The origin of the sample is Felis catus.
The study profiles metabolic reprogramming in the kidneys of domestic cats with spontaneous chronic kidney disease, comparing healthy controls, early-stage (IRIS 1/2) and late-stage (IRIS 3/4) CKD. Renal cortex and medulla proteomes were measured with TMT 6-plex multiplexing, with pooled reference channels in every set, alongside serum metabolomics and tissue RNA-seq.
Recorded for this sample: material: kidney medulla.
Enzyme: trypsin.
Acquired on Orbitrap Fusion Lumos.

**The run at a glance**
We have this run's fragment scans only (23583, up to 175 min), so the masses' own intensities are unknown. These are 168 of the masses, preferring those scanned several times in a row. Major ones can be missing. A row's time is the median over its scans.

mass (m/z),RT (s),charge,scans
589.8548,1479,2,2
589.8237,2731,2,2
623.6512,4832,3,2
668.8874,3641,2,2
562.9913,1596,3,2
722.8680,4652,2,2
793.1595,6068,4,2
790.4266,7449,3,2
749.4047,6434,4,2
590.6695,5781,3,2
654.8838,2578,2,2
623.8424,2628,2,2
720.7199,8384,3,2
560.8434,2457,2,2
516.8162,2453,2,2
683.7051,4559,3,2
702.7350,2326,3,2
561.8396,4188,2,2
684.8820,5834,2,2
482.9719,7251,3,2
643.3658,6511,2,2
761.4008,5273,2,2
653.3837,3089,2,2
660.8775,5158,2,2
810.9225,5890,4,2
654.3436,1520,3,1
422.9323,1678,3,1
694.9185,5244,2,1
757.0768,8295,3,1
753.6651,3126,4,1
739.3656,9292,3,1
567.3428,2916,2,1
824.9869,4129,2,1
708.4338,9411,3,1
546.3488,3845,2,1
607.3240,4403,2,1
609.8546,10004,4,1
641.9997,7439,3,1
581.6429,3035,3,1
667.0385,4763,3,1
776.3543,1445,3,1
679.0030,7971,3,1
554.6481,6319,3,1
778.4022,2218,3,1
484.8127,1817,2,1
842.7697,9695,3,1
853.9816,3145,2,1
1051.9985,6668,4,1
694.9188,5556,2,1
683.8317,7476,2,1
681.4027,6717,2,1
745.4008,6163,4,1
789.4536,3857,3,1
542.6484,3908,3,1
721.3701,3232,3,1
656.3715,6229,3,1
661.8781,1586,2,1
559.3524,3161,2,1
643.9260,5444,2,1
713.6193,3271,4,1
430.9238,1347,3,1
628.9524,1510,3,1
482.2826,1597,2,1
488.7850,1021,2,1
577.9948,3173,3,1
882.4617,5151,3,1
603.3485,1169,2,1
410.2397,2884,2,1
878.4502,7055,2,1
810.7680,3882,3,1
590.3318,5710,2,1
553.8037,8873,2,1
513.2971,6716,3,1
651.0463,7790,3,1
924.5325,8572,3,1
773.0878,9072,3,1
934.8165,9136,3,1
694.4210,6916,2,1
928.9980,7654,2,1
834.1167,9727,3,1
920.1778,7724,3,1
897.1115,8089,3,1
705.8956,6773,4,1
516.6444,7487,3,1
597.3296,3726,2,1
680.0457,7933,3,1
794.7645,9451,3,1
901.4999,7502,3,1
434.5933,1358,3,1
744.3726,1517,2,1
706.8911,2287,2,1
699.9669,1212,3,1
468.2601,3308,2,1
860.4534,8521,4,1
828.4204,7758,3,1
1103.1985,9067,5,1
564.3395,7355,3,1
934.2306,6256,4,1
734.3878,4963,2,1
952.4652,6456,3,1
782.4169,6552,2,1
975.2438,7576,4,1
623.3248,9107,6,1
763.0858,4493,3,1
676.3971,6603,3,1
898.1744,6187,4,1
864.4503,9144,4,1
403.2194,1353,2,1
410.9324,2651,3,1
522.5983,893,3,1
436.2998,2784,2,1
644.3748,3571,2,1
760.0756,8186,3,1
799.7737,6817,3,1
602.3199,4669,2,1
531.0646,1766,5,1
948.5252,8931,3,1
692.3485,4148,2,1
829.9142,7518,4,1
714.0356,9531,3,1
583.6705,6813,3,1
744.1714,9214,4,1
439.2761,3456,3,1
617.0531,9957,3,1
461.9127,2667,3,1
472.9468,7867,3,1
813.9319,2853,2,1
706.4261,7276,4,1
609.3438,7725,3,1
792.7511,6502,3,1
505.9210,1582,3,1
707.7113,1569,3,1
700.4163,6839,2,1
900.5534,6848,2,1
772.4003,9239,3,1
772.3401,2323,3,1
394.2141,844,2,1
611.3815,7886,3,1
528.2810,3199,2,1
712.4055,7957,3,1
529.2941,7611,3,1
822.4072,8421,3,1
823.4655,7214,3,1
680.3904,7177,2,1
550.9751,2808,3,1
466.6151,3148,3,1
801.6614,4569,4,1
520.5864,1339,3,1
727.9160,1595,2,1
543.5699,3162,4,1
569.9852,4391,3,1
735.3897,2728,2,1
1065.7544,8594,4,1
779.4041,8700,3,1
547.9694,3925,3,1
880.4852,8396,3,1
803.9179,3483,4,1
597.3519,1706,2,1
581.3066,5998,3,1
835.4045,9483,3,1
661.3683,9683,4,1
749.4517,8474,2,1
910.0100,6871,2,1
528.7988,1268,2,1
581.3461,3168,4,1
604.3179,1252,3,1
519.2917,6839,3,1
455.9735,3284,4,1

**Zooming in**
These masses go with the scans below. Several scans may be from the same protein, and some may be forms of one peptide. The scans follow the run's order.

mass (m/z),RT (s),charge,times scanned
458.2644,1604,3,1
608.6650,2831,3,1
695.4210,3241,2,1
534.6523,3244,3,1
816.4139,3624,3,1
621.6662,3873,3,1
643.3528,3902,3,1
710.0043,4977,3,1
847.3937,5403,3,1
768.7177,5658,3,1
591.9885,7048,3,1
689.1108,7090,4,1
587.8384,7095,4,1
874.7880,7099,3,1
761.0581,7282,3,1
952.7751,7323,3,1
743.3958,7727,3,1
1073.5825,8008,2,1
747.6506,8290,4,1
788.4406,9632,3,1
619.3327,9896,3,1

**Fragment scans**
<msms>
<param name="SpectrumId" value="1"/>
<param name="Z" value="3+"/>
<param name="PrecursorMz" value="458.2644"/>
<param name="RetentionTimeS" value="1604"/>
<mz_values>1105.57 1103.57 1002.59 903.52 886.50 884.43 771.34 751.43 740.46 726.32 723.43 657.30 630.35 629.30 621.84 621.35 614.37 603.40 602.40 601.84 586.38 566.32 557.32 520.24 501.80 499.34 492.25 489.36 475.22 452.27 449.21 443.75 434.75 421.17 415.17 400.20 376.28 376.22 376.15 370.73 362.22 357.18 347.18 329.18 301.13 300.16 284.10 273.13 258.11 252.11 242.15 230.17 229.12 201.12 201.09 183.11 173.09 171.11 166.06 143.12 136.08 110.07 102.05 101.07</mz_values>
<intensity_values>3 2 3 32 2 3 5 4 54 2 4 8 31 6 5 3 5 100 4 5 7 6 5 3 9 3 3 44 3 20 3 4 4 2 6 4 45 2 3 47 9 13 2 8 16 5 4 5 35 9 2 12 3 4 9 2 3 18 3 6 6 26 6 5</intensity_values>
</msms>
Ions assigned: 603.40 y3; 740.46 y4; 370.73 y4++; 376.28 y1; 489.36 y2; 258.11 GAE internal; 903.52 y5; 630.35 y9++; 110.07 immonium H; 452.27 y5++; 171.11 b2; 301.13 YH internal; 357.18 GAEV internal; 230.17 tag ion; 501.80 y6++; 362.22 y4-NH3++; 201.09 AE internal; 252.11 HN internal; 586.38 y3-NH3; 415.17 YHN internal; 566.32 y7++; 136.08 immonium Y; 143.12 a2; 102.05 immonium E; 557.32 y7-H2O++; 273.13 YH-CO internal; 621.84 y9-NH3++; 300.16 AEV internal; 601.84 y8++; 443.75 y5-NH3++; 723.43 y4-NH3; 400.20 VYH internal; 201.12 EV-CO internal; 1002.59 y6; 229.12 EV internal; 884.43 b8; 173.09 AE-CO internal; 621.35 y9-H2O++; 242.15 b3; 886.50 y5-NH3
Best hit: IGAEVYHNLK[+229.1629]
Estimated confidence: confident
Protein: phosphopyruvate hydratase (ENO1, A0ABI8AHC4)

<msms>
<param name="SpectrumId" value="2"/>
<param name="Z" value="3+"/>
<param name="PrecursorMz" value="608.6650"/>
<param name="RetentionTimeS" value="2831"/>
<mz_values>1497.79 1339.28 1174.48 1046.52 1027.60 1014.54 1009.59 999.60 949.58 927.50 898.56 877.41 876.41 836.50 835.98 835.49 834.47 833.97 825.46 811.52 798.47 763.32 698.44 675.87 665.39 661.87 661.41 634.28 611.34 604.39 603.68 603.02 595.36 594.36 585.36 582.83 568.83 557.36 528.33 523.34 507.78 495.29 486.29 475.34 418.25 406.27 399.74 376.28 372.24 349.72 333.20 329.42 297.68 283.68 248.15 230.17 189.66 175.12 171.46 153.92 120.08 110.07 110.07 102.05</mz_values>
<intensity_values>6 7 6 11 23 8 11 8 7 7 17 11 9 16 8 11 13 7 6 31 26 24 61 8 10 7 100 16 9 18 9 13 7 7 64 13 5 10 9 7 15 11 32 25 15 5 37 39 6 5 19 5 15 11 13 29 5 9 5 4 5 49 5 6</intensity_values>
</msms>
Ions assigned: 110.07 immonium H; 230.17 tag ion; 763.32 y6; 333.20 b4++; 634.28 y5; 297.68 b3++; 418.25 b6++; 248.15 b2++; 495.29 b2; 835.49 b6; 1046.52 y9; 665.39 b4; 876.41 y7; 175.12 y1; 594.36 b3; 102.05 immonium E
Best hit: [+229.1629]-HQVALGLIESEQDR
Estimated confidence: confident
Protein: Secernin-2 (SCRN2, A0ABI8AJR8)

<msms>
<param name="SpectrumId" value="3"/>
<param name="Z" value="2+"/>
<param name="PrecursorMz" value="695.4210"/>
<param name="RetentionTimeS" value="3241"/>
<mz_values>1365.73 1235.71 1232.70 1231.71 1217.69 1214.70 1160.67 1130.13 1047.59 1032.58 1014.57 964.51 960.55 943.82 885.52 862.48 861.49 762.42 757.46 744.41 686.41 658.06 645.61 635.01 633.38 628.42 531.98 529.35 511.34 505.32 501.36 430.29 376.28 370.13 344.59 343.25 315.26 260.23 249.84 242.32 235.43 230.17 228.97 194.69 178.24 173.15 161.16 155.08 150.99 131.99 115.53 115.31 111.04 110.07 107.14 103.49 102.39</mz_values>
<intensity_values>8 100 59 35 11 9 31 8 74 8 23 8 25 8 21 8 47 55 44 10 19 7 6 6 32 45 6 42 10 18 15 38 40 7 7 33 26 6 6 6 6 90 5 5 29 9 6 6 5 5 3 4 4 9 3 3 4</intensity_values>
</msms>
Ions assigned: 230.17 tag ion; 1047.59 y7; 762.42 y4; 861.49 y5; 628.42 b4; 757.46 b5; 529.35 b3; 376.28 y1; 430.29 b2; 343.25 b1; 633.38 y3; 315.26 a1; 960.55 y6; 1014.57 b7; 885.52 b6; 686.41 precursor-H2O++; 505.32 y2; 501.36 a3; 744.41 y4-H2O; 511.34 b3-H2O
Best hit: [+229.1629]-LSVVEQEK[+229.1629]
Estimated confidence: confident
Protein: phosphopyruvate hydratase (ENO1, A0ABI8AHC4)

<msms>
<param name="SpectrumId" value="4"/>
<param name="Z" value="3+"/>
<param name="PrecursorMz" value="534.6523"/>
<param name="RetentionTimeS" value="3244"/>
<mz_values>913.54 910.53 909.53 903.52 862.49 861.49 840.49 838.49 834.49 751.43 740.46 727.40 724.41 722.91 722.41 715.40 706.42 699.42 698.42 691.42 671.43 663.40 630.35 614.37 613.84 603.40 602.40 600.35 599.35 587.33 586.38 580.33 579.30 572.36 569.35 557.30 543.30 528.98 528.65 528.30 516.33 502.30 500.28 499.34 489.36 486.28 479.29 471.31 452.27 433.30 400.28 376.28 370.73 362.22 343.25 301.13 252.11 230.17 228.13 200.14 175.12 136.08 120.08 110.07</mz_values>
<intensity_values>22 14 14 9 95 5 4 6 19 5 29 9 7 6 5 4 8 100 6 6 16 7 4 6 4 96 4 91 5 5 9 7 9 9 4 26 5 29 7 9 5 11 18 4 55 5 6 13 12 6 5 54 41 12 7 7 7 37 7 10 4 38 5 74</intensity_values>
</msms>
Relative to scan 1, the neutral mass is about 229.16 Da heavier. The peaks in common include that scan's y1, y2, y3, y4, y4++, y5, y5++ and y9++. Moved by the same mass: that scan's b2 to 400.28, b3 to 471.31.
Ions assigned: 699.42 b5; 603.40 y3; 862.49 b6; 600.35 b4; 110.07 immonium H; 489.36 y2; 376.28 y1; 370.73 y4++; 136.08 immonium Y; 230.17 tag ion; 528.98 precursor-NH3+++; 740.46 y4; 557.30 b8++; 834.49 a6; 500.28 b7++; 671.43 a5; 471.31 b3; 362.22 y4-NH3++; 452.27 y5++; 200.14 NL-CO internal; 586.38 y3-NH3; 572.36 a4; 903.52 y5; 301.13 YH internal; 528.65 precursor-H2O+++; 343.25 b1; 228.13 NL internal; 252.11 HN internal; 400.28 b2; 630.35 y9++; 613.84 b9++
Best hit: [+229.1629]-IGAEVYHNLK[+229.1629]
Estimated confidence: confident
Protein: phosphopyruvate hydratase (ENO1, A0ABI8AHC4)

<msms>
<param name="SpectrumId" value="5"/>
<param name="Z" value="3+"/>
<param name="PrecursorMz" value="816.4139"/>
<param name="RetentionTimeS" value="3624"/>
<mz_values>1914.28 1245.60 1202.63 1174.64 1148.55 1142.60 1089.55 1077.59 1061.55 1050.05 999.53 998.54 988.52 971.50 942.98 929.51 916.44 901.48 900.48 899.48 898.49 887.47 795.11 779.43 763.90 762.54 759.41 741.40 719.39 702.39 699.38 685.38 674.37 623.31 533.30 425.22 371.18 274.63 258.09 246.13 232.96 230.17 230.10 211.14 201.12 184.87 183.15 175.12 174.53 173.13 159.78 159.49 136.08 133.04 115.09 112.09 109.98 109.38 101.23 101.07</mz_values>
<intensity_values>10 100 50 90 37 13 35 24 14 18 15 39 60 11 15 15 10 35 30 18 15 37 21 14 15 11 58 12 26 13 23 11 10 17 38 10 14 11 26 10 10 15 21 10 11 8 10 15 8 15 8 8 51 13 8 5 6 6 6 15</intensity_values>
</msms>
Ions assigned: 1245.60 y11; 1174.64 a10; 988.52 y9; 759.41 y7; 136.08 immonium Y; 1202.63 b10; 887.47 y8; 1148.55 y10; 1089.55 b9; 258.09 PC[+57.0215] internal; 719.39 b6; 230.10 PC[+57.0215]-CO internal; 1050.05 y18++; 623.31 y11++; 101.07 immonium Q; 929.51 b8; 942.98 y16++; 999.53 y17++; 175.12 y1; 371.18 PIC[+57.0215] internal; 1061.55 a9; 133.04 immonium C(cam); 1142.60 y20++; 702.39 y6; 741.40 y7-H2O; 971.50 y9-NH3; 211.14 PI internal; 183.15 PI-CO internal; 112.09 immonium R-NH3
Best hit: YGQTLRPIC[+57.0215]LPC[+57.0215]TQGTNQALR
Estimated confidence: confident
Protein: Complement factor B (CFB, A0ABI7YSR0)

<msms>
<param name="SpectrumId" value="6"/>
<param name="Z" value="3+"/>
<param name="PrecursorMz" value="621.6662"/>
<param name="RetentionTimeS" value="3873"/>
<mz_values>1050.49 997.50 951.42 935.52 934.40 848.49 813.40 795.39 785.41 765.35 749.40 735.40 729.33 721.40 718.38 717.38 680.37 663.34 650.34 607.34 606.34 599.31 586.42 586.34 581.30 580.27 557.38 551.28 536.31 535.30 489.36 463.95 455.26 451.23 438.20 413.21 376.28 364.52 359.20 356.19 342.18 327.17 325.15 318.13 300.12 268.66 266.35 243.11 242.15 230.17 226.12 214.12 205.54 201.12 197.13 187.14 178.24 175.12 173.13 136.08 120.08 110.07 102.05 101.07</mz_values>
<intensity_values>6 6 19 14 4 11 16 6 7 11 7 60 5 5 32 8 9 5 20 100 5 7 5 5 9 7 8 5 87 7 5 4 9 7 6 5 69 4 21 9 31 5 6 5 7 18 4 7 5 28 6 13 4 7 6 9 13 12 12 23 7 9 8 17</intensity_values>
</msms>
Ions assigned: 607.34 y3; 536.31 y2; 376.28 y1; 735.40 y4; 718.38 y4-NH3; 342.18 b3; 230.17 tag ion; 268.66 y2++; 101.07 immonium Q; 935.52 y6; 214.12 b2; 173.13 VT-CO internal; 848.49 y5; 455.26 b4; 680.37 b7-H2O; 581.30 b6-H2O; 356.19 NQI internal; 102.05 immonium E; 599.31 b6; 300.12 TES-H2O internal; 243.11 NQ internal; 201.12 VT internal; 997.50 b10-H2O; 325.15 b3-NH3; 318.13 TES internal; 242.15 QI internal
Best hit: VNQIGSVTESLQAC[+57.0215]K[+229.1629]
Estimated confidence: likely
Alternative assignments: VNQIGSVTESIQAC[+57.0215]K[+229.1629] [unlikely]
Mass alone cannot separate the I and L versions.
Protein: phosphopyruvate hydratase (ENO1, A0ABI8AHC4)

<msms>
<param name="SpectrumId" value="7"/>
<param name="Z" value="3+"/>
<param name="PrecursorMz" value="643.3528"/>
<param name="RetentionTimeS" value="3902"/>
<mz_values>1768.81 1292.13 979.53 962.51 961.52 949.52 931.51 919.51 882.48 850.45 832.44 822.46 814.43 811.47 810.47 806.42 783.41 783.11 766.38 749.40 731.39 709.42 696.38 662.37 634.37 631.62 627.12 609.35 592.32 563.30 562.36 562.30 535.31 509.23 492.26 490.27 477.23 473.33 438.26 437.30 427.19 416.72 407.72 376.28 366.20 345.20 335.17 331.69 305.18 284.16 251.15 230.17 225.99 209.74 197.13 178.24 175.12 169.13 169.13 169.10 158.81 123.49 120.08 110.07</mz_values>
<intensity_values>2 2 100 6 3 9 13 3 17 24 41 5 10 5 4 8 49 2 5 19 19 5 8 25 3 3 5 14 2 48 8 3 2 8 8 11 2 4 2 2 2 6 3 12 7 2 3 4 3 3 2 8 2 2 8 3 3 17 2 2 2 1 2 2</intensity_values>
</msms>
Ions assigned: 979.53 y9; 783.41 y7; 563.30 b3; 832.44 b6-H2O; 662.37 b4; 850.45 b6; 731.39 b5-H2O; 749.40 b5; 169.13 VP-CO internal; 882.48 y8; 609.35 y5; 931.51 b7-H2O; 490.27 y9++; 949.52 b7; 696.38 y6; 197.13 VP internal; 492.26 b2; 230.17 tag ion; 962.51 y9-NH3; 766.38 y7-NH3; 822.46 a6; 961.52 y9-H2O; 634.37 a4; 175.12 y1; 284.16 PVS internal; 305.18 y5++; 592.32 y5-NH3; 345.20 b1; 535.31 a3; 120.08 immonium F; 251.15 HL internal; 110.07 immonium H
Best hit: [+229.1629]-DFAVSTVPVSSPSHLR
Estimated confidence: confident
Protein: DDAH family member 2, ADMA-independent (DDAH2, A0ABI7Y225)

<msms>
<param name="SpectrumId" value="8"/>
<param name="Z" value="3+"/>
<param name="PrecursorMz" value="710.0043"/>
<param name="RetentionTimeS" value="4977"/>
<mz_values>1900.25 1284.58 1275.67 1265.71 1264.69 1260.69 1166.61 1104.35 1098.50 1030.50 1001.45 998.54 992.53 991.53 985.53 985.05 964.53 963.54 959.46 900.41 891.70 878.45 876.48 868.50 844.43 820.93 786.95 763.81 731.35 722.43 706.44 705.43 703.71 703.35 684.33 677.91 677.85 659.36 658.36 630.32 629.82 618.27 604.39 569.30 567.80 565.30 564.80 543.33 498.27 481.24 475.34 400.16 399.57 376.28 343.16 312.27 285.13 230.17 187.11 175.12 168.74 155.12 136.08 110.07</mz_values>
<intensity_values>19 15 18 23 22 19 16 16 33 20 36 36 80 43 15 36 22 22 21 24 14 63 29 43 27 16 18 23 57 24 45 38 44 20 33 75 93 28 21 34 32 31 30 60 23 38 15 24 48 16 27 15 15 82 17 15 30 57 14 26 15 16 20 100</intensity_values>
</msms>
Ions assigned: 110.07 immonium H; 569.30 y5; 731.35 b6; 498.27 y4; 1001.45 y9; 1098.50 y10; 684.33 y6; 618.27 b5; 285.13 b2; 844.43 b7; 175.12 y1; 900.41 y8; 959.46 b8; 1030.50 b9; 703.35 a6; 481.24 y4-NH3; 400.16 b3; 1284.58 y12
Best hit: FHDFALIDAPTSEDAPPER
Estimated confidence: confident
Protein: Barttin CLCNK type accessory subunit beta (BSND, A0ABI7ZR43)

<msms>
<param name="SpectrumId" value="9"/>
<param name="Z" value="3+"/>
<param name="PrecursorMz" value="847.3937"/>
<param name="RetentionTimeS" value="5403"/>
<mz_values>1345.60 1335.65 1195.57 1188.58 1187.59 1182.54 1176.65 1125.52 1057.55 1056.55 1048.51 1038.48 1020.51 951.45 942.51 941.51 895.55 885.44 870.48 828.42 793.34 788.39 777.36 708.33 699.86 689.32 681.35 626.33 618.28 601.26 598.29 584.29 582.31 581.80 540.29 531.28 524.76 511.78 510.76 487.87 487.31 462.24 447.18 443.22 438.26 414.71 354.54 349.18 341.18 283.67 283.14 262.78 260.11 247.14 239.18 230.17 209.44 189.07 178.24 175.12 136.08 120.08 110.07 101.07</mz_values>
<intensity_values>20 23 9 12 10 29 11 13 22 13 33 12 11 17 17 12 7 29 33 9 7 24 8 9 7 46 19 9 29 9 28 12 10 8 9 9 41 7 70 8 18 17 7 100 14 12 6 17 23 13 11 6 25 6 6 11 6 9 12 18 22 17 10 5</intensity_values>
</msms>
Ions assigned: 443.22 b6++; 689.32 y7; 524.76 b7++; 1048.51 b7; 885.44 b6; 1182.54 y12; 618.28 y6; 598.29 b8++; 788.39 y8; 341.18 b4++; 136.08 immonium Y; 1345.60 y13; 681.35 b4; 175.12 y1; 120.08 immonium F; 349.18 y3; 951.45 y9; 438.26 b2; 283.67 b3++; 1125.52 y11; 1038.48 y10; 414.71 b5++; 230.17 tag ion; 1020.51 a7; 110.07 immonium H; 1195.57 b8; 828.42 b5; 601.26 y6-NH3; 708.33 b10++; 447.18 y4-NH3; 101.07 immonium Q
Best hit: [+229.1629]-AHQDFGYFYGSSYVAGPDSSR
Estimated confidence: confident
Protein: CN hydrolase domain-containing protein (UPB1, A0ABI8A9B9)

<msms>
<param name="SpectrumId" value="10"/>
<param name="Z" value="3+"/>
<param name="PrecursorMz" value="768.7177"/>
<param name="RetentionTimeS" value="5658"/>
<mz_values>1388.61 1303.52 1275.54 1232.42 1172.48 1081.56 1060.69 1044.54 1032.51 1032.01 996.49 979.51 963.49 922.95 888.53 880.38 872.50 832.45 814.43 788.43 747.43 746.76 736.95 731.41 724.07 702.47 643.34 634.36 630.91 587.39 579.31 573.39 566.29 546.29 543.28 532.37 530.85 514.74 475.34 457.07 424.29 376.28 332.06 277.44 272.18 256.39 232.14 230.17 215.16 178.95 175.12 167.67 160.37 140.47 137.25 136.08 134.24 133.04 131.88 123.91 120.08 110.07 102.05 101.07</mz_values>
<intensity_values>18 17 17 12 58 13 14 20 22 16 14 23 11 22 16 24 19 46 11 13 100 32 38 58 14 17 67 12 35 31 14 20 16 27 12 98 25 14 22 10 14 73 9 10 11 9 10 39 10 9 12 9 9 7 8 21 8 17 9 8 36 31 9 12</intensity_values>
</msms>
Ions assigned: 532.37 y3; 376.28 y1; 1172.48 b10; 230.17 tag ion; 880.38 b8; 475.34 y2; 136.08 immonium Y; 702.47 y5; 1303.52 b11; 1275.54 a11; 888.53 y7; 102.05 immonium E
Best hit: RTGYESGEYEMLGEGLGVK[+229.1629]
Estimated confidence: probable
Protein: Dynactin subunit 2 (DCTN2, A0ABI7YXV2)

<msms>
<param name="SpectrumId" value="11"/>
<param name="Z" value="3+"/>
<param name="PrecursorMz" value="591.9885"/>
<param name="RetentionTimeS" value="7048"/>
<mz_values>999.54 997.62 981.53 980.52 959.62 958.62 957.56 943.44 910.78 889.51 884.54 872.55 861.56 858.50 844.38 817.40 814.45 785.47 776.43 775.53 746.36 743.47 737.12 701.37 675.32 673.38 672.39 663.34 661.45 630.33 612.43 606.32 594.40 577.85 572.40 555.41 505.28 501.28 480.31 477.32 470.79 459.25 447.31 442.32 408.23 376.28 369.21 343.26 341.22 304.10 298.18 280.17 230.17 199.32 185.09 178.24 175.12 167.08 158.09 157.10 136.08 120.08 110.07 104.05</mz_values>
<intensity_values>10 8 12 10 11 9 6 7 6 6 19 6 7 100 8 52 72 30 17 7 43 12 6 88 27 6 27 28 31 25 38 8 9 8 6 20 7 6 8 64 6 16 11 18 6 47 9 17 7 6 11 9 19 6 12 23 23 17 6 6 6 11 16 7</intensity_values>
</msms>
Ions assigned: 858.50 b6; 817.40 y7; 746.36 y6; 612.43 b4; 675.32 y5; 175.12 y1; 555.41 b3; 230.17 tag ion; 442.32 b2; 343.26 b1; 459.25 y3; 110.07 immonium H; 743.47 b5; 120.08 immonium F; 104.05 immonium M; 957.56 b7; 158.09 y1-NH3; 304.10 GMD internal
Best hit: [+229.1629]-IVIGMDVAASEFHR
Estimated confidence: confident
Protein: a variant or close relative of phosphopyruvate hydratase (ENO1, A0ABI8AHC4)

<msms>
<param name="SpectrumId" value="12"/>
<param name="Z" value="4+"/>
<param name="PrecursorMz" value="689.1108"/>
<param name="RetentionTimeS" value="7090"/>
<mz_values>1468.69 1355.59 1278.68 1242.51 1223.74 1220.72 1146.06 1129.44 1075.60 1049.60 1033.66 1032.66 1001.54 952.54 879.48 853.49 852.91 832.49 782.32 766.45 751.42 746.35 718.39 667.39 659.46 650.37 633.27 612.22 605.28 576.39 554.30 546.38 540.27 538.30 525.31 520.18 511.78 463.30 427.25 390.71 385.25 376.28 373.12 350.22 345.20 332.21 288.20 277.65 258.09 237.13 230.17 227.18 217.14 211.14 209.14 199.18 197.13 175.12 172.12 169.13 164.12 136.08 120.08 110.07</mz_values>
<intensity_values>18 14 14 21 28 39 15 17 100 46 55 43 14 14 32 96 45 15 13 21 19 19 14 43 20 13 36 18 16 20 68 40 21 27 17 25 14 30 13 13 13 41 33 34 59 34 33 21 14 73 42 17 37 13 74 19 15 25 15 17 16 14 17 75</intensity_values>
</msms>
Ions assigned: 1075.60 b10-H2O; 853.49 y7; 110.07 immonium H; 209.14 a2; 237.13 b2; 554.30 y4; 1049.60 y9; 852.91 b16++; 667.39 y5; 350.22 b3; 332.21 b3-H2O; 288.20 y2; 463.30 b4; 538.30 b10-H2O++; 175.12 y1; 277.65 y4++; 766.45 y6; 576.39 b5; 199.18 II-CO internal; 227.18 II internal; 525.31 y9++; 169.13 PV-CO internal; 1146.06 y21++; 197.13 PV internal; 1278.68 y12; 427.25 y7++
Best hit: HVIILMTDGLHNMGGDPVSVIHEIR
Estimated confidence: confident
Protein: Complement factor B (CFB, A0ABI7YSR0)

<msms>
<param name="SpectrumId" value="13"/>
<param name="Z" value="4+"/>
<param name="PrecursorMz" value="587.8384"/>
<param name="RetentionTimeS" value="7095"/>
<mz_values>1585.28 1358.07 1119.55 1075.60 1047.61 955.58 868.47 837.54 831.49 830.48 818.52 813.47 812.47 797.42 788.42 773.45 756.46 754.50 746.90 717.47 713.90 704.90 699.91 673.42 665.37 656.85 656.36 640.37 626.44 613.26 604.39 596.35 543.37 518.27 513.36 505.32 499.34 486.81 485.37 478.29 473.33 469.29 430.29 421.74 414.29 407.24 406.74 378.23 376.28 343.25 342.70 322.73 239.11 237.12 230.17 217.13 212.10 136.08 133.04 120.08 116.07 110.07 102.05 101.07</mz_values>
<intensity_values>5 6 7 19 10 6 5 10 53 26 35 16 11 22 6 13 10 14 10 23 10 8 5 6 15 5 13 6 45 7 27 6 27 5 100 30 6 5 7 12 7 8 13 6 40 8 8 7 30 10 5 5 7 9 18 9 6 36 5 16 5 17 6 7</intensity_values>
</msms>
Ions assigned: 513.36 b3; 626.44 b4; 414.29 b2; 136.08 immonium Y; 818.52 y5; 505.32 y2; 376.28 y1; 604.39 y3; 717.47 y4; 797.42 y12++; 230.17 tag ion; 110.07 immonium H; 665.37 y10++; 754.50 b5; 656.36 y10-H2O++; 478.29 y6++; 746.90 y11++; 343.25 b1; 837.54 b6-H2O; 469.29 y6-H2O++; 101.07 immonium Q; 485.37 a3; 239.11 TH internal; 955.58 y6; 102.05 immonium E; 788.42 y12-H2O++; 656.85 y10-NH3++
Best hit: [+229.1629]-LAVLQTYGDTTHTLVEK[+229.1629] via the M+1 peak
Estimated confidence: confident
Protein: 4-hydroxyphenylpyruvate dioxygenase (HPD, A0ABI7Z1G3)

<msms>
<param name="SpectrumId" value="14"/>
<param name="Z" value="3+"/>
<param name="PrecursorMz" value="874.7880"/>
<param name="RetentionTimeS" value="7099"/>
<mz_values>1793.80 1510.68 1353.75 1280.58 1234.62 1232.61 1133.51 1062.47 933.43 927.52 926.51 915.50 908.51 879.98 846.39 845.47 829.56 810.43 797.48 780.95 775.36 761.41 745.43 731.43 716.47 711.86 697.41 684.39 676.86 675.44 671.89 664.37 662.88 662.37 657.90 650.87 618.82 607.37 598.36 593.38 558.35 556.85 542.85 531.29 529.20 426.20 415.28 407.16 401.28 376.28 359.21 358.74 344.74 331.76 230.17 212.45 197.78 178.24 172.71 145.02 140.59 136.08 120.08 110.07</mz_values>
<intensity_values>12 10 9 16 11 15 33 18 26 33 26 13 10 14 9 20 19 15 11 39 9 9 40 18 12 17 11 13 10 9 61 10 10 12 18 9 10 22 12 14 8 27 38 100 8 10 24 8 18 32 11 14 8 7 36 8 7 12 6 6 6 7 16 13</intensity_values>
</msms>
Ions assigned: 531.29 y5; 671.89 b7++; 745.43 b8++; 780.95 b9++; 230.17 tag ion; 1133.51 y11; 556.85 b5++; 933.43 y9; 415.28 b3++; 607.37 b6++; 845.47 b10++; 829.56 b3; 1062.47 y10; 1280.58 y12; 120.08 immonium F; 879.98 b11-H2O++; 358.74 b2++; 915.50 b12-H2O++; 1793.80 y16; 716.47 b2; 598.36 b6-H2O++; 359.21 b1; 662.88 b7-H2O++; 1510.68 y14; 775.36 y7; 846.39 y8
Best hit: [+229.1629]-EK[+229.1629]LPWTEFAESAEDGPTTR
Estimated confidence: confident
Protein: CN hydrolase domain-containing protein (UPB1, A0ABI8A9B9)

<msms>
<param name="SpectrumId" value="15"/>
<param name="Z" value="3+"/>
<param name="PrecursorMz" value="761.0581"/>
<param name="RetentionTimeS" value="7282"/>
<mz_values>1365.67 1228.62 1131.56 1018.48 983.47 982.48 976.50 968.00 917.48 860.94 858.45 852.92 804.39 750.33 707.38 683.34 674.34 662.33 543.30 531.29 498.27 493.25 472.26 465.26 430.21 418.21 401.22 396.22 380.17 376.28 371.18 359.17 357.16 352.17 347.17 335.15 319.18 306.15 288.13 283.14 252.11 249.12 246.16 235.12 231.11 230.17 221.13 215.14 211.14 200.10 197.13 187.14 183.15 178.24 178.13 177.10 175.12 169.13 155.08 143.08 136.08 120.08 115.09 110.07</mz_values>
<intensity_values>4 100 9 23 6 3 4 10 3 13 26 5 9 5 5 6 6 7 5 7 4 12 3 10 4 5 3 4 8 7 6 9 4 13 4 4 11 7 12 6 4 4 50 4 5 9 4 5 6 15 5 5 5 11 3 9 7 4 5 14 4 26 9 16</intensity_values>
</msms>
Ions assigned: 1228.62 y11; 246.16 y2; 120.08 immonium F; 858.45 y8; 1018.48 y9; 110.07 immonium H; 200.10 b3; 143.08 b2; 860.94 y16++; 288.13 GFT-H2O internal; 319.18 a4; 968.00 y18++; 804.39 y15++; 115.09 a2; 1131.56 y10; 380.17 GANH internal; 306.15 GFT internal; 662.33 y6; 175.12 y1; 531.29 y5; 211.14 PI internal; 371.18 PIC[+57.0215] internal; 683.34 y12++; 674.34 y12-H2O++; 197.13 PV internal; 215.14 TI internal; 231.11 FT-H2O internal; 183.15 PI-CO internal; 187.14 TI-CO internal; 418.21 y4; 543.30 b6-H2O; 430.21 b5-H2O; 169.13 PV-CO internal; 357.16 C[+57.0215]PV internal; 235.12 HP internal; 1365.67 y12; 249.12 FT internal; 221.13 FT-CO internal; 498.27 PVMLG internal; 347.17 b4; 252.11 NH internal; 917.48 y17++; 401.22 VMLG internal
Best hit: AAGFTILGANHPIC[+57.0215]PVMLGDAR
Estimated confidence: confident
Protein: Aminotransferase class I/classII large domain-containing protein (GCAT, A0ABI8A3Y7)

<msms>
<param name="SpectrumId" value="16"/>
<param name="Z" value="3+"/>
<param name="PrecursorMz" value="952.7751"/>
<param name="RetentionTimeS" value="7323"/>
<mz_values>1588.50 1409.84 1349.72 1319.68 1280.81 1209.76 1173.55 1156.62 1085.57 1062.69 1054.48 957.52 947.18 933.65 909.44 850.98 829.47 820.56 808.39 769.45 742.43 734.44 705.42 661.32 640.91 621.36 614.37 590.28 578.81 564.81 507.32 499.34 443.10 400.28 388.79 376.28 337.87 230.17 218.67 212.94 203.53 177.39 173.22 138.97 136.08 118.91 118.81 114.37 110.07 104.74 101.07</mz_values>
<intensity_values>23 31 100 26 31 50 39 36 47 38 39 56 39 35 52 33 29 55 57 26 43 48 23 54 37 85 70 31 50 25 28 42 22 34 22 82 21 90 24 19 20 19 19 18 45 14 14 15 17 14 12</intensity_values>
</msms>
Ions assigned: 230.17 tag ion; 621.36 y3; 376.28 y1; 808.39 b5; 661.32 b4; 909.44 b6; 734.44 y4; 136.08 immonium Y; 1054.48 b7-H2O; 1173.55 b8; 590.28 b3; 507.32 y2
Best hit: [+229.1629]-AC[+57.0215]EAFTYTGC[+57.0215]GGNENNFINMK[+229.1629]
Estimated confidence: probable
Protein: Tissue factor pathway inhibitor (TFPI2, A0ABI7WNK1)

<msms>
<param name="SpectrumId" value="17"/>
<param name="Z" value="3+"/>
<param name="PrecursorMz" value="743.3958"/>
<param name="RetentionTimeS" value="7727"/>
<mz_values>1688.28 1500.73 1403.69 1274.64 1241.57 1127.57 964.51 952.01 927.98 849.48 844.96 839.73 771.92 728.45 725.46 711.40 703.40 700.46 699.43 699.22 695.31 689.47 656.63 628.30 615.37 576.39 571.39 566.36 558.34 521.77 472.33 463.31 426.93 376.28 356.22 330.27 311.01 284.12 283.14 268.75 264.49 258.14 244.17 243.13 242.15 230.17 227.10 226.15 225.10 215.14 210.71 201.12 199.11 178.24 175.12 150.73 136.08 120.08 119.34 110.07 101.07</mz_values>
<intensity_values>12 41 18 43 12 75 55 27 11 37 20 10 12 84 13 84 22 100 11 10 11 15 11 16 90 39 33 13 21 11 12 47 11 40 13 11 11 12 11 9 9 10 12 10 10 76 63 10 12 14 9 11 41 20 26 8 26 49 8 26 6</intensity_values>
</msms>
Ions assigned: 700.46 a5; 615.37 b4; 728.45 b5; 230.17 tag ion; 1127.57 y9; 964.51 y8; 120.08 immonium F; 1274.64 y10; 1500.73 y12; 849.48 y7; 571.39 y5; 136.08 immonium Y; 175.12 y1; 558.34 b3; 1403.69 y11; 356.22 b5-NH3++; 472.33 y4; 330.27 a1
Best hit: K[+229.1629]AEGIPEFYDYDVALIR
Estimated confidence: likely
Alternative assignments: [+229.1629]-KAEGIPEFYDYDVALIR [unlikely]
The doubt is over which residue is modified.
Protein: Complement factor B (CFB, A0ABI7YSR0)

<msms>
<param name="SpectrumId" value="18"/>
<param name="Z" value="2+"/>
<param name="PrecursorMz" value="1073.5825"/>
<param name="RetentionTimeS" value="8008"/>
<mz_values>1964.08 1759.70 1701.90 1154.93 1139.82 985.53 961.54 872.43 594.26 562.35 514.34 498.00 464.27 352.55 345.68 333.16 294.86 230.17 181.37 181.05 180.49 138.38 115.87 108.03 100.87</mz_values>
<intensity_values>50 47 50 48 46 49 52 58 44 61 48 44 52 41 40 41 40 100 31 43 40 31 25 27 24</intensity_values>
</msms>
Ions assigned: 230.17 tag ion; 562.35 y2; 872.43 b6; 961.54 y6; 464.27 b2; 985.53 b7
Best hit: [+229.1629]-YAASSYLSLSPSQWK[+229.1629]
Estimated confidence: probable
Protein: IgG lambda chain constant region (A0A291NH33)

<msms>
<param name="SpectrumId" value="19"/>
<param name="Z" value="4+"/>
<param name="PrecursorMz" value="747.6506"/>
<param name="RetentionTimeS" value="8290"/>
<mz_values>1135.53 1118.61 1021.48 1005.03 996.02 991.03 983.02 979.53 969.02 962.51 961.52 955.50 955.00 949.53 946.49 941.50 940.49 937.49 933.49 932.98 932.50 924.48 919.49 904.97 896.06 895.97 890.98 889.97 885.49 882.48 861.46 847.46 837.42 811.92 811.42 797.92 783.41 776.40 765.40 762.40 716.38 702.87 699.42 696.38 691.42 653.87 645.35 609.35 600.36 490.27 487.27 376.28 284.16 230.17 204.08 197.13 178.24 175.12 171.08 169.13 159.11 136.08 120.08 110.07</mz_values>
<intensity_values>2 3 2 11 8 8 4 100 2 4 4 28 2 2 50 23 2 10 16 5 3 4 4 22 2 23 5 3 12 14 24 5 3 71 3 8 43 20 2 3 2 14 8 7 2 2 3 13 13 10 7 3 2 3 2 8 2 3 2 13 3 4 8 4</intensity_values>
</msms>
Relative to scan 7, this peptide measures about 1059.54 Da heavier. Recurring here: that scan's y1, y5, y6, y7, y8, y9 and y9++.
Ions assigned: 979.53 y9; 811.92 b13++; 946.49 b16-H2O++; 783.41 y7; 955.50 b16++; 861.46 b14++; 895.97 b15-H2O++; 904.97 b15++; 776.40 b12++; 702.87 b11++; 882.48 y8; 609.35 y5; 169.13 VP-CO internal; 600.36 b4; 885.49 b7; 1005.03 b17++; 490.27 y9++; 699.42 b5; 197.13 VP internal; 996.02 b17-H2O++; 120.08 immonium F; 487.27 b3; 696.38 y6; 962.51 y9-NH3; 110.07 immonium H; 961.52 y9-H2O; 230.17 tag ion; 645.35 b10++; 175.12 y1; 765.40 y7-H2O; 284.16 PVS internal
Best hit: [+229.1629]-GAEIVADTFRDFAVSTVPVSSPSHLR
Estimated confidence: confident
Protein: DDAH family member 2, ADMA-independent (DDAH2, A0ABI7Y225)

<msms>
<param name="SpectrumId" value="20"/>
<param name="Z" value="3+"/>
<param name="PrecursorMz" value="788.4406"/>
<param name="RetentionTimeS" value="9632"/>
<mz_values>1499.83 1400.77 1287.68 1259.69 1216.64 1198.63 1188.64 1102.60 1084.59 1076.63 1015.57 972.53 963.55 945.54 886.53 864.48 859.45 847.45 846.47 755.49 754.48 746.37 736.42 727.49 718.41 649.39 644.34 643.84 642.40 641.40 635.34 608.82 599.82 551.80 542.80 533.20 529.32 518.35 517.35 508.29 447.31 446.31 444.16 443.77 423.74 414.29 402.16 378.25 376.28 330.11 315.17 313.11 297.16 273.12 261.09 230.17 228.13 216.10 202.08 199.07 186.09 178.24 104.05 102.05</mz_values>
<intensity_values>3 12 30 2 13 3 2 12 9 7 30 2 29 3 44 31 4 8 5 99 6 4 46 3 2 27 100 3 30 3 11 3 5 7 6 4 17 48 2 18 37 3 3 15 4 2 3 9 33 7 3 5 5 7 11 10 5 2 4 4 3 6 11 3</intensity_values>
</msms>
Ions assigned: 755.49 b5; 518.35 y3; 736.42 y5; 886.53 b6; 447.31 y2; 376.28 y1; 864.48 y6; 642.40 b4; 1287.68 b10; 1015.57 b7; 963.55 y7; 649.39 y4; 529.32 b3; 1216.64 b9; 1400.77 b11; 1102.60 b8; 104.05 immonium M; 261.09 ME internal; 230.17 tag ion; 1084.59 b8-H2O; 847.45 y6-NH3; 273.12 SNA internal; 1076.63 y8; 846.47 y6-H2O; 297.16 VQS-H2O internal; 228.13 VQ internal; 202.08 SN internal; 423.74 y6-H2O++; 315.17 VQS internal; 1499.83 b12; 945.54 y7-H2O; 727.49 a5; 186.09 NA internal; 102.05 immonium E; 1198.63 b9-H2O; 402.16 ESNA internal; 1259.69 a10; 718.41 y5-H2O; 216.10 QS internal; 1188.64 a9; 414.29 b2
Best hit: [+229.1629]-ALDLLMESNAIVQSMAAK[+229.1629]
Estimated confidence: confident
Protein: Aminotransferase class I/classII large domain-containing protein (GCAT, A0ABI8A3Y7)

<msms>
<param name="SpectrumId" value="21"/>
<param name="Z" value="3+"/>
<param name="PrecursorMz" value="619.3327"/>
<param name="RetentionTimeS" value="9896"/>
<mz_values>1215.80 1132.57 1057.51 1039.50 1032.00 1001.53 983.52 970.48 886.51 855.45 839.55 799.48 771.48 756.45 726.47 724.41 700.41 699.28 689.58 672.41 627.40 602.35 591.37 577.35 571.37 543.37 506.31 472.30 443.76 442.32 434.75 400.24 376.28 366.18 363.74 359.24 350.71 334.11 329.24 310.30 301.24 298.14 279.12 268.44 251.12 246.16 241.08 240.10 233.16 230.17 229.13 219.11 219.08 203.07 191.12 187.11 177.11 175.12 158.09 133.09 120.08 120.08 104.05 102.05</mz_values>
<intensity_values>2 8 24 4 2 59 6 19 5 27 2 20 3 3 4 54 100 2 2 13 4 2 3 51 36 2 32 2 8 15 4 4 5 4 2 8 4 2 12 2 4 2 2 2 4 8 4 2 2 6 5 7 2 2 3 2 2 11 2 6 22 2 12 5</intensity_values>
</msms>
Ions assigned: 700.41 b4; 1001.53 b7; 724.41 y6; 577.35 y5; 571.37 b3; 506.31 y4; 855.45 y7; 1057.51 y9; 120.08 immonium F; 799.48 b5; 970.48 y8; 442.32 b2; 672.41 a4; 329.24 b1; 104.05 immonium M; 175.12 y1; 1132.57 b8; 359.24 y3; 246.16 y2; 219.11 FA internal; 230.17 tag ion; 983.52 b7-H2O; 229.13 y2-NH3; 886.51 b6; 102.05 immonium E; 301.24 a1; 366.18 FAF internal; 251.12 MF-CO internal; 1039.50 y9-H2O; 191.12 FA-CO internal; 771.48 a5; 158.09 y1-NH3; 187.11 VS internal; 543.37 a3; 334.11 SDM internal; 279.12 MF internal; 203.07 SD internal
Best hit: [+229.1629]-VIEEVSDMFAFIAR
Estimated confidence: confident
Protein: Prolyl endopeptidase (PREP, A0ABI7VX42)

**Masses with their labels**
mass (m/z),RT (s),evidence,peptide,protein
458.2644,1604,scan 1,IGAEVYHNLK[+229.1629],ENO1
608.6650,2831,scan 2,[+229.1629]-HQVALGLIESEQDR,SCRN2
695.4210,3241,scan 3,[+229.1629]-LSVVEQEK[+229.1629],ENO1
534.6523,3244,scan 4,[+229.1629]-IGAEVYHNLK[+229.1629],ENO1
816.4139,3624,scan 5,YGQTLRPIC[+57.0215]LPC[+57.0215]TQGTNQALR,CFB
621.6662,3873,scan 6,VNQIGSVTESLQAC[+57.0215]K[+229.1629] (I or L uncertain),ENO1
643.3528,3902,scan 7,[+229.1629]-DFAVSTVPVSSPSHLR,DDAH2
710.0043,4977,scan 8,FHDFALIDAPTSEDAPPER,BSND
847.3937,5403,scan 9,[+229.1629]-AHQDFGYFYGSSYVAGPDSSR,UPB1
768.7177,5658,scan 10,RTGYESGEYEMLGEGLGVK[+229.1629],DCTN2
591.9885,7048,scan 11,[+229.1629]-IVIGMDVAASEFHR,a variant or close relative of ENO1
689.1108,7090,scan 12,HVIILMTDGLHNMGGDPVSVIHEIR,CFB
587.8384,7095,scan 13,[+229.1629]-LAVLQTYGDTTHTLVEK[+229.1629] via the M+1 peak,HPD
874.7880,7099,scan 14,[+229.1629]-EK[+229.1629]LPWTEFAESAEDGPTTR,UPB1
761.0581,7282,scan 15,AAGFTILGANHPIC[+57.0215]PVMLGDAR,GCAT
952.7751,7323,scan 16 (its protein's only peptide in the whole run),[+229.1629]-AC[+57.0215]EAFTYTGC[+57.0215]GGNENNFINMK[+229.1629],TFPI2 (rests on one peptide)
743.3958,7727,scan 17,K[+229.1629]AEGIPEFYDYDVALIR (site uncertain),CFB
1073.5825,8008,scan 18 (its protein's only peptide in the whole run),[+229.1629]-YAASSYLSLSPSQWK[+229.1629],IgG lambda chain constant region (A0A291NH33) (rests on one peptide)
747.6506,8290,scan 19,[+229.1629]-GAEIVADTFRDFAVSTVPVSSPSHLR,DDAH2
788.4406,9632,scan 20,[+229.1629]-ALDLLMESNAIVQSMAAK[+229.1629],GCAT
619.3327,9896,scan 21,[+229.1629]-VIEEVSDMFAFIAR,PREP

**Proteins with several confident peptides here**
- Scans 1, 3, 4, 6 and 11: 4 peptides of phosphopyruvate hydratase (ENO1, A0ABI8AHC4) or of its close relatives.
- Scans 5, 12 and 17: 3 peptides of Complement factor B (CFB, A0ABI7YSR0). These scans cover residues 382-406, 565-581 and 588-608 of its 767 residues.
- Scans 7 and 19: 2 peptides of DDAH family member 2, ADMA-independent (DDAH2, A0ABI7Y225). These scans cover residues 220-245 of its 357 residues.
- Scans 9 and 14: 2 peptides of CN hydrolase domain-containing protein (UPB1, A0ABI8A9B9). These scans cover residues 131-149 and 306-326 of its 384 residues.
- Scans 15 and 20: 2 peptides of Aminotransferase class I/classII large domain-containing protein (GCAT, A0ABI8A3Y7). These scans cover residues 309-326 and 336-357 of its 419 residues.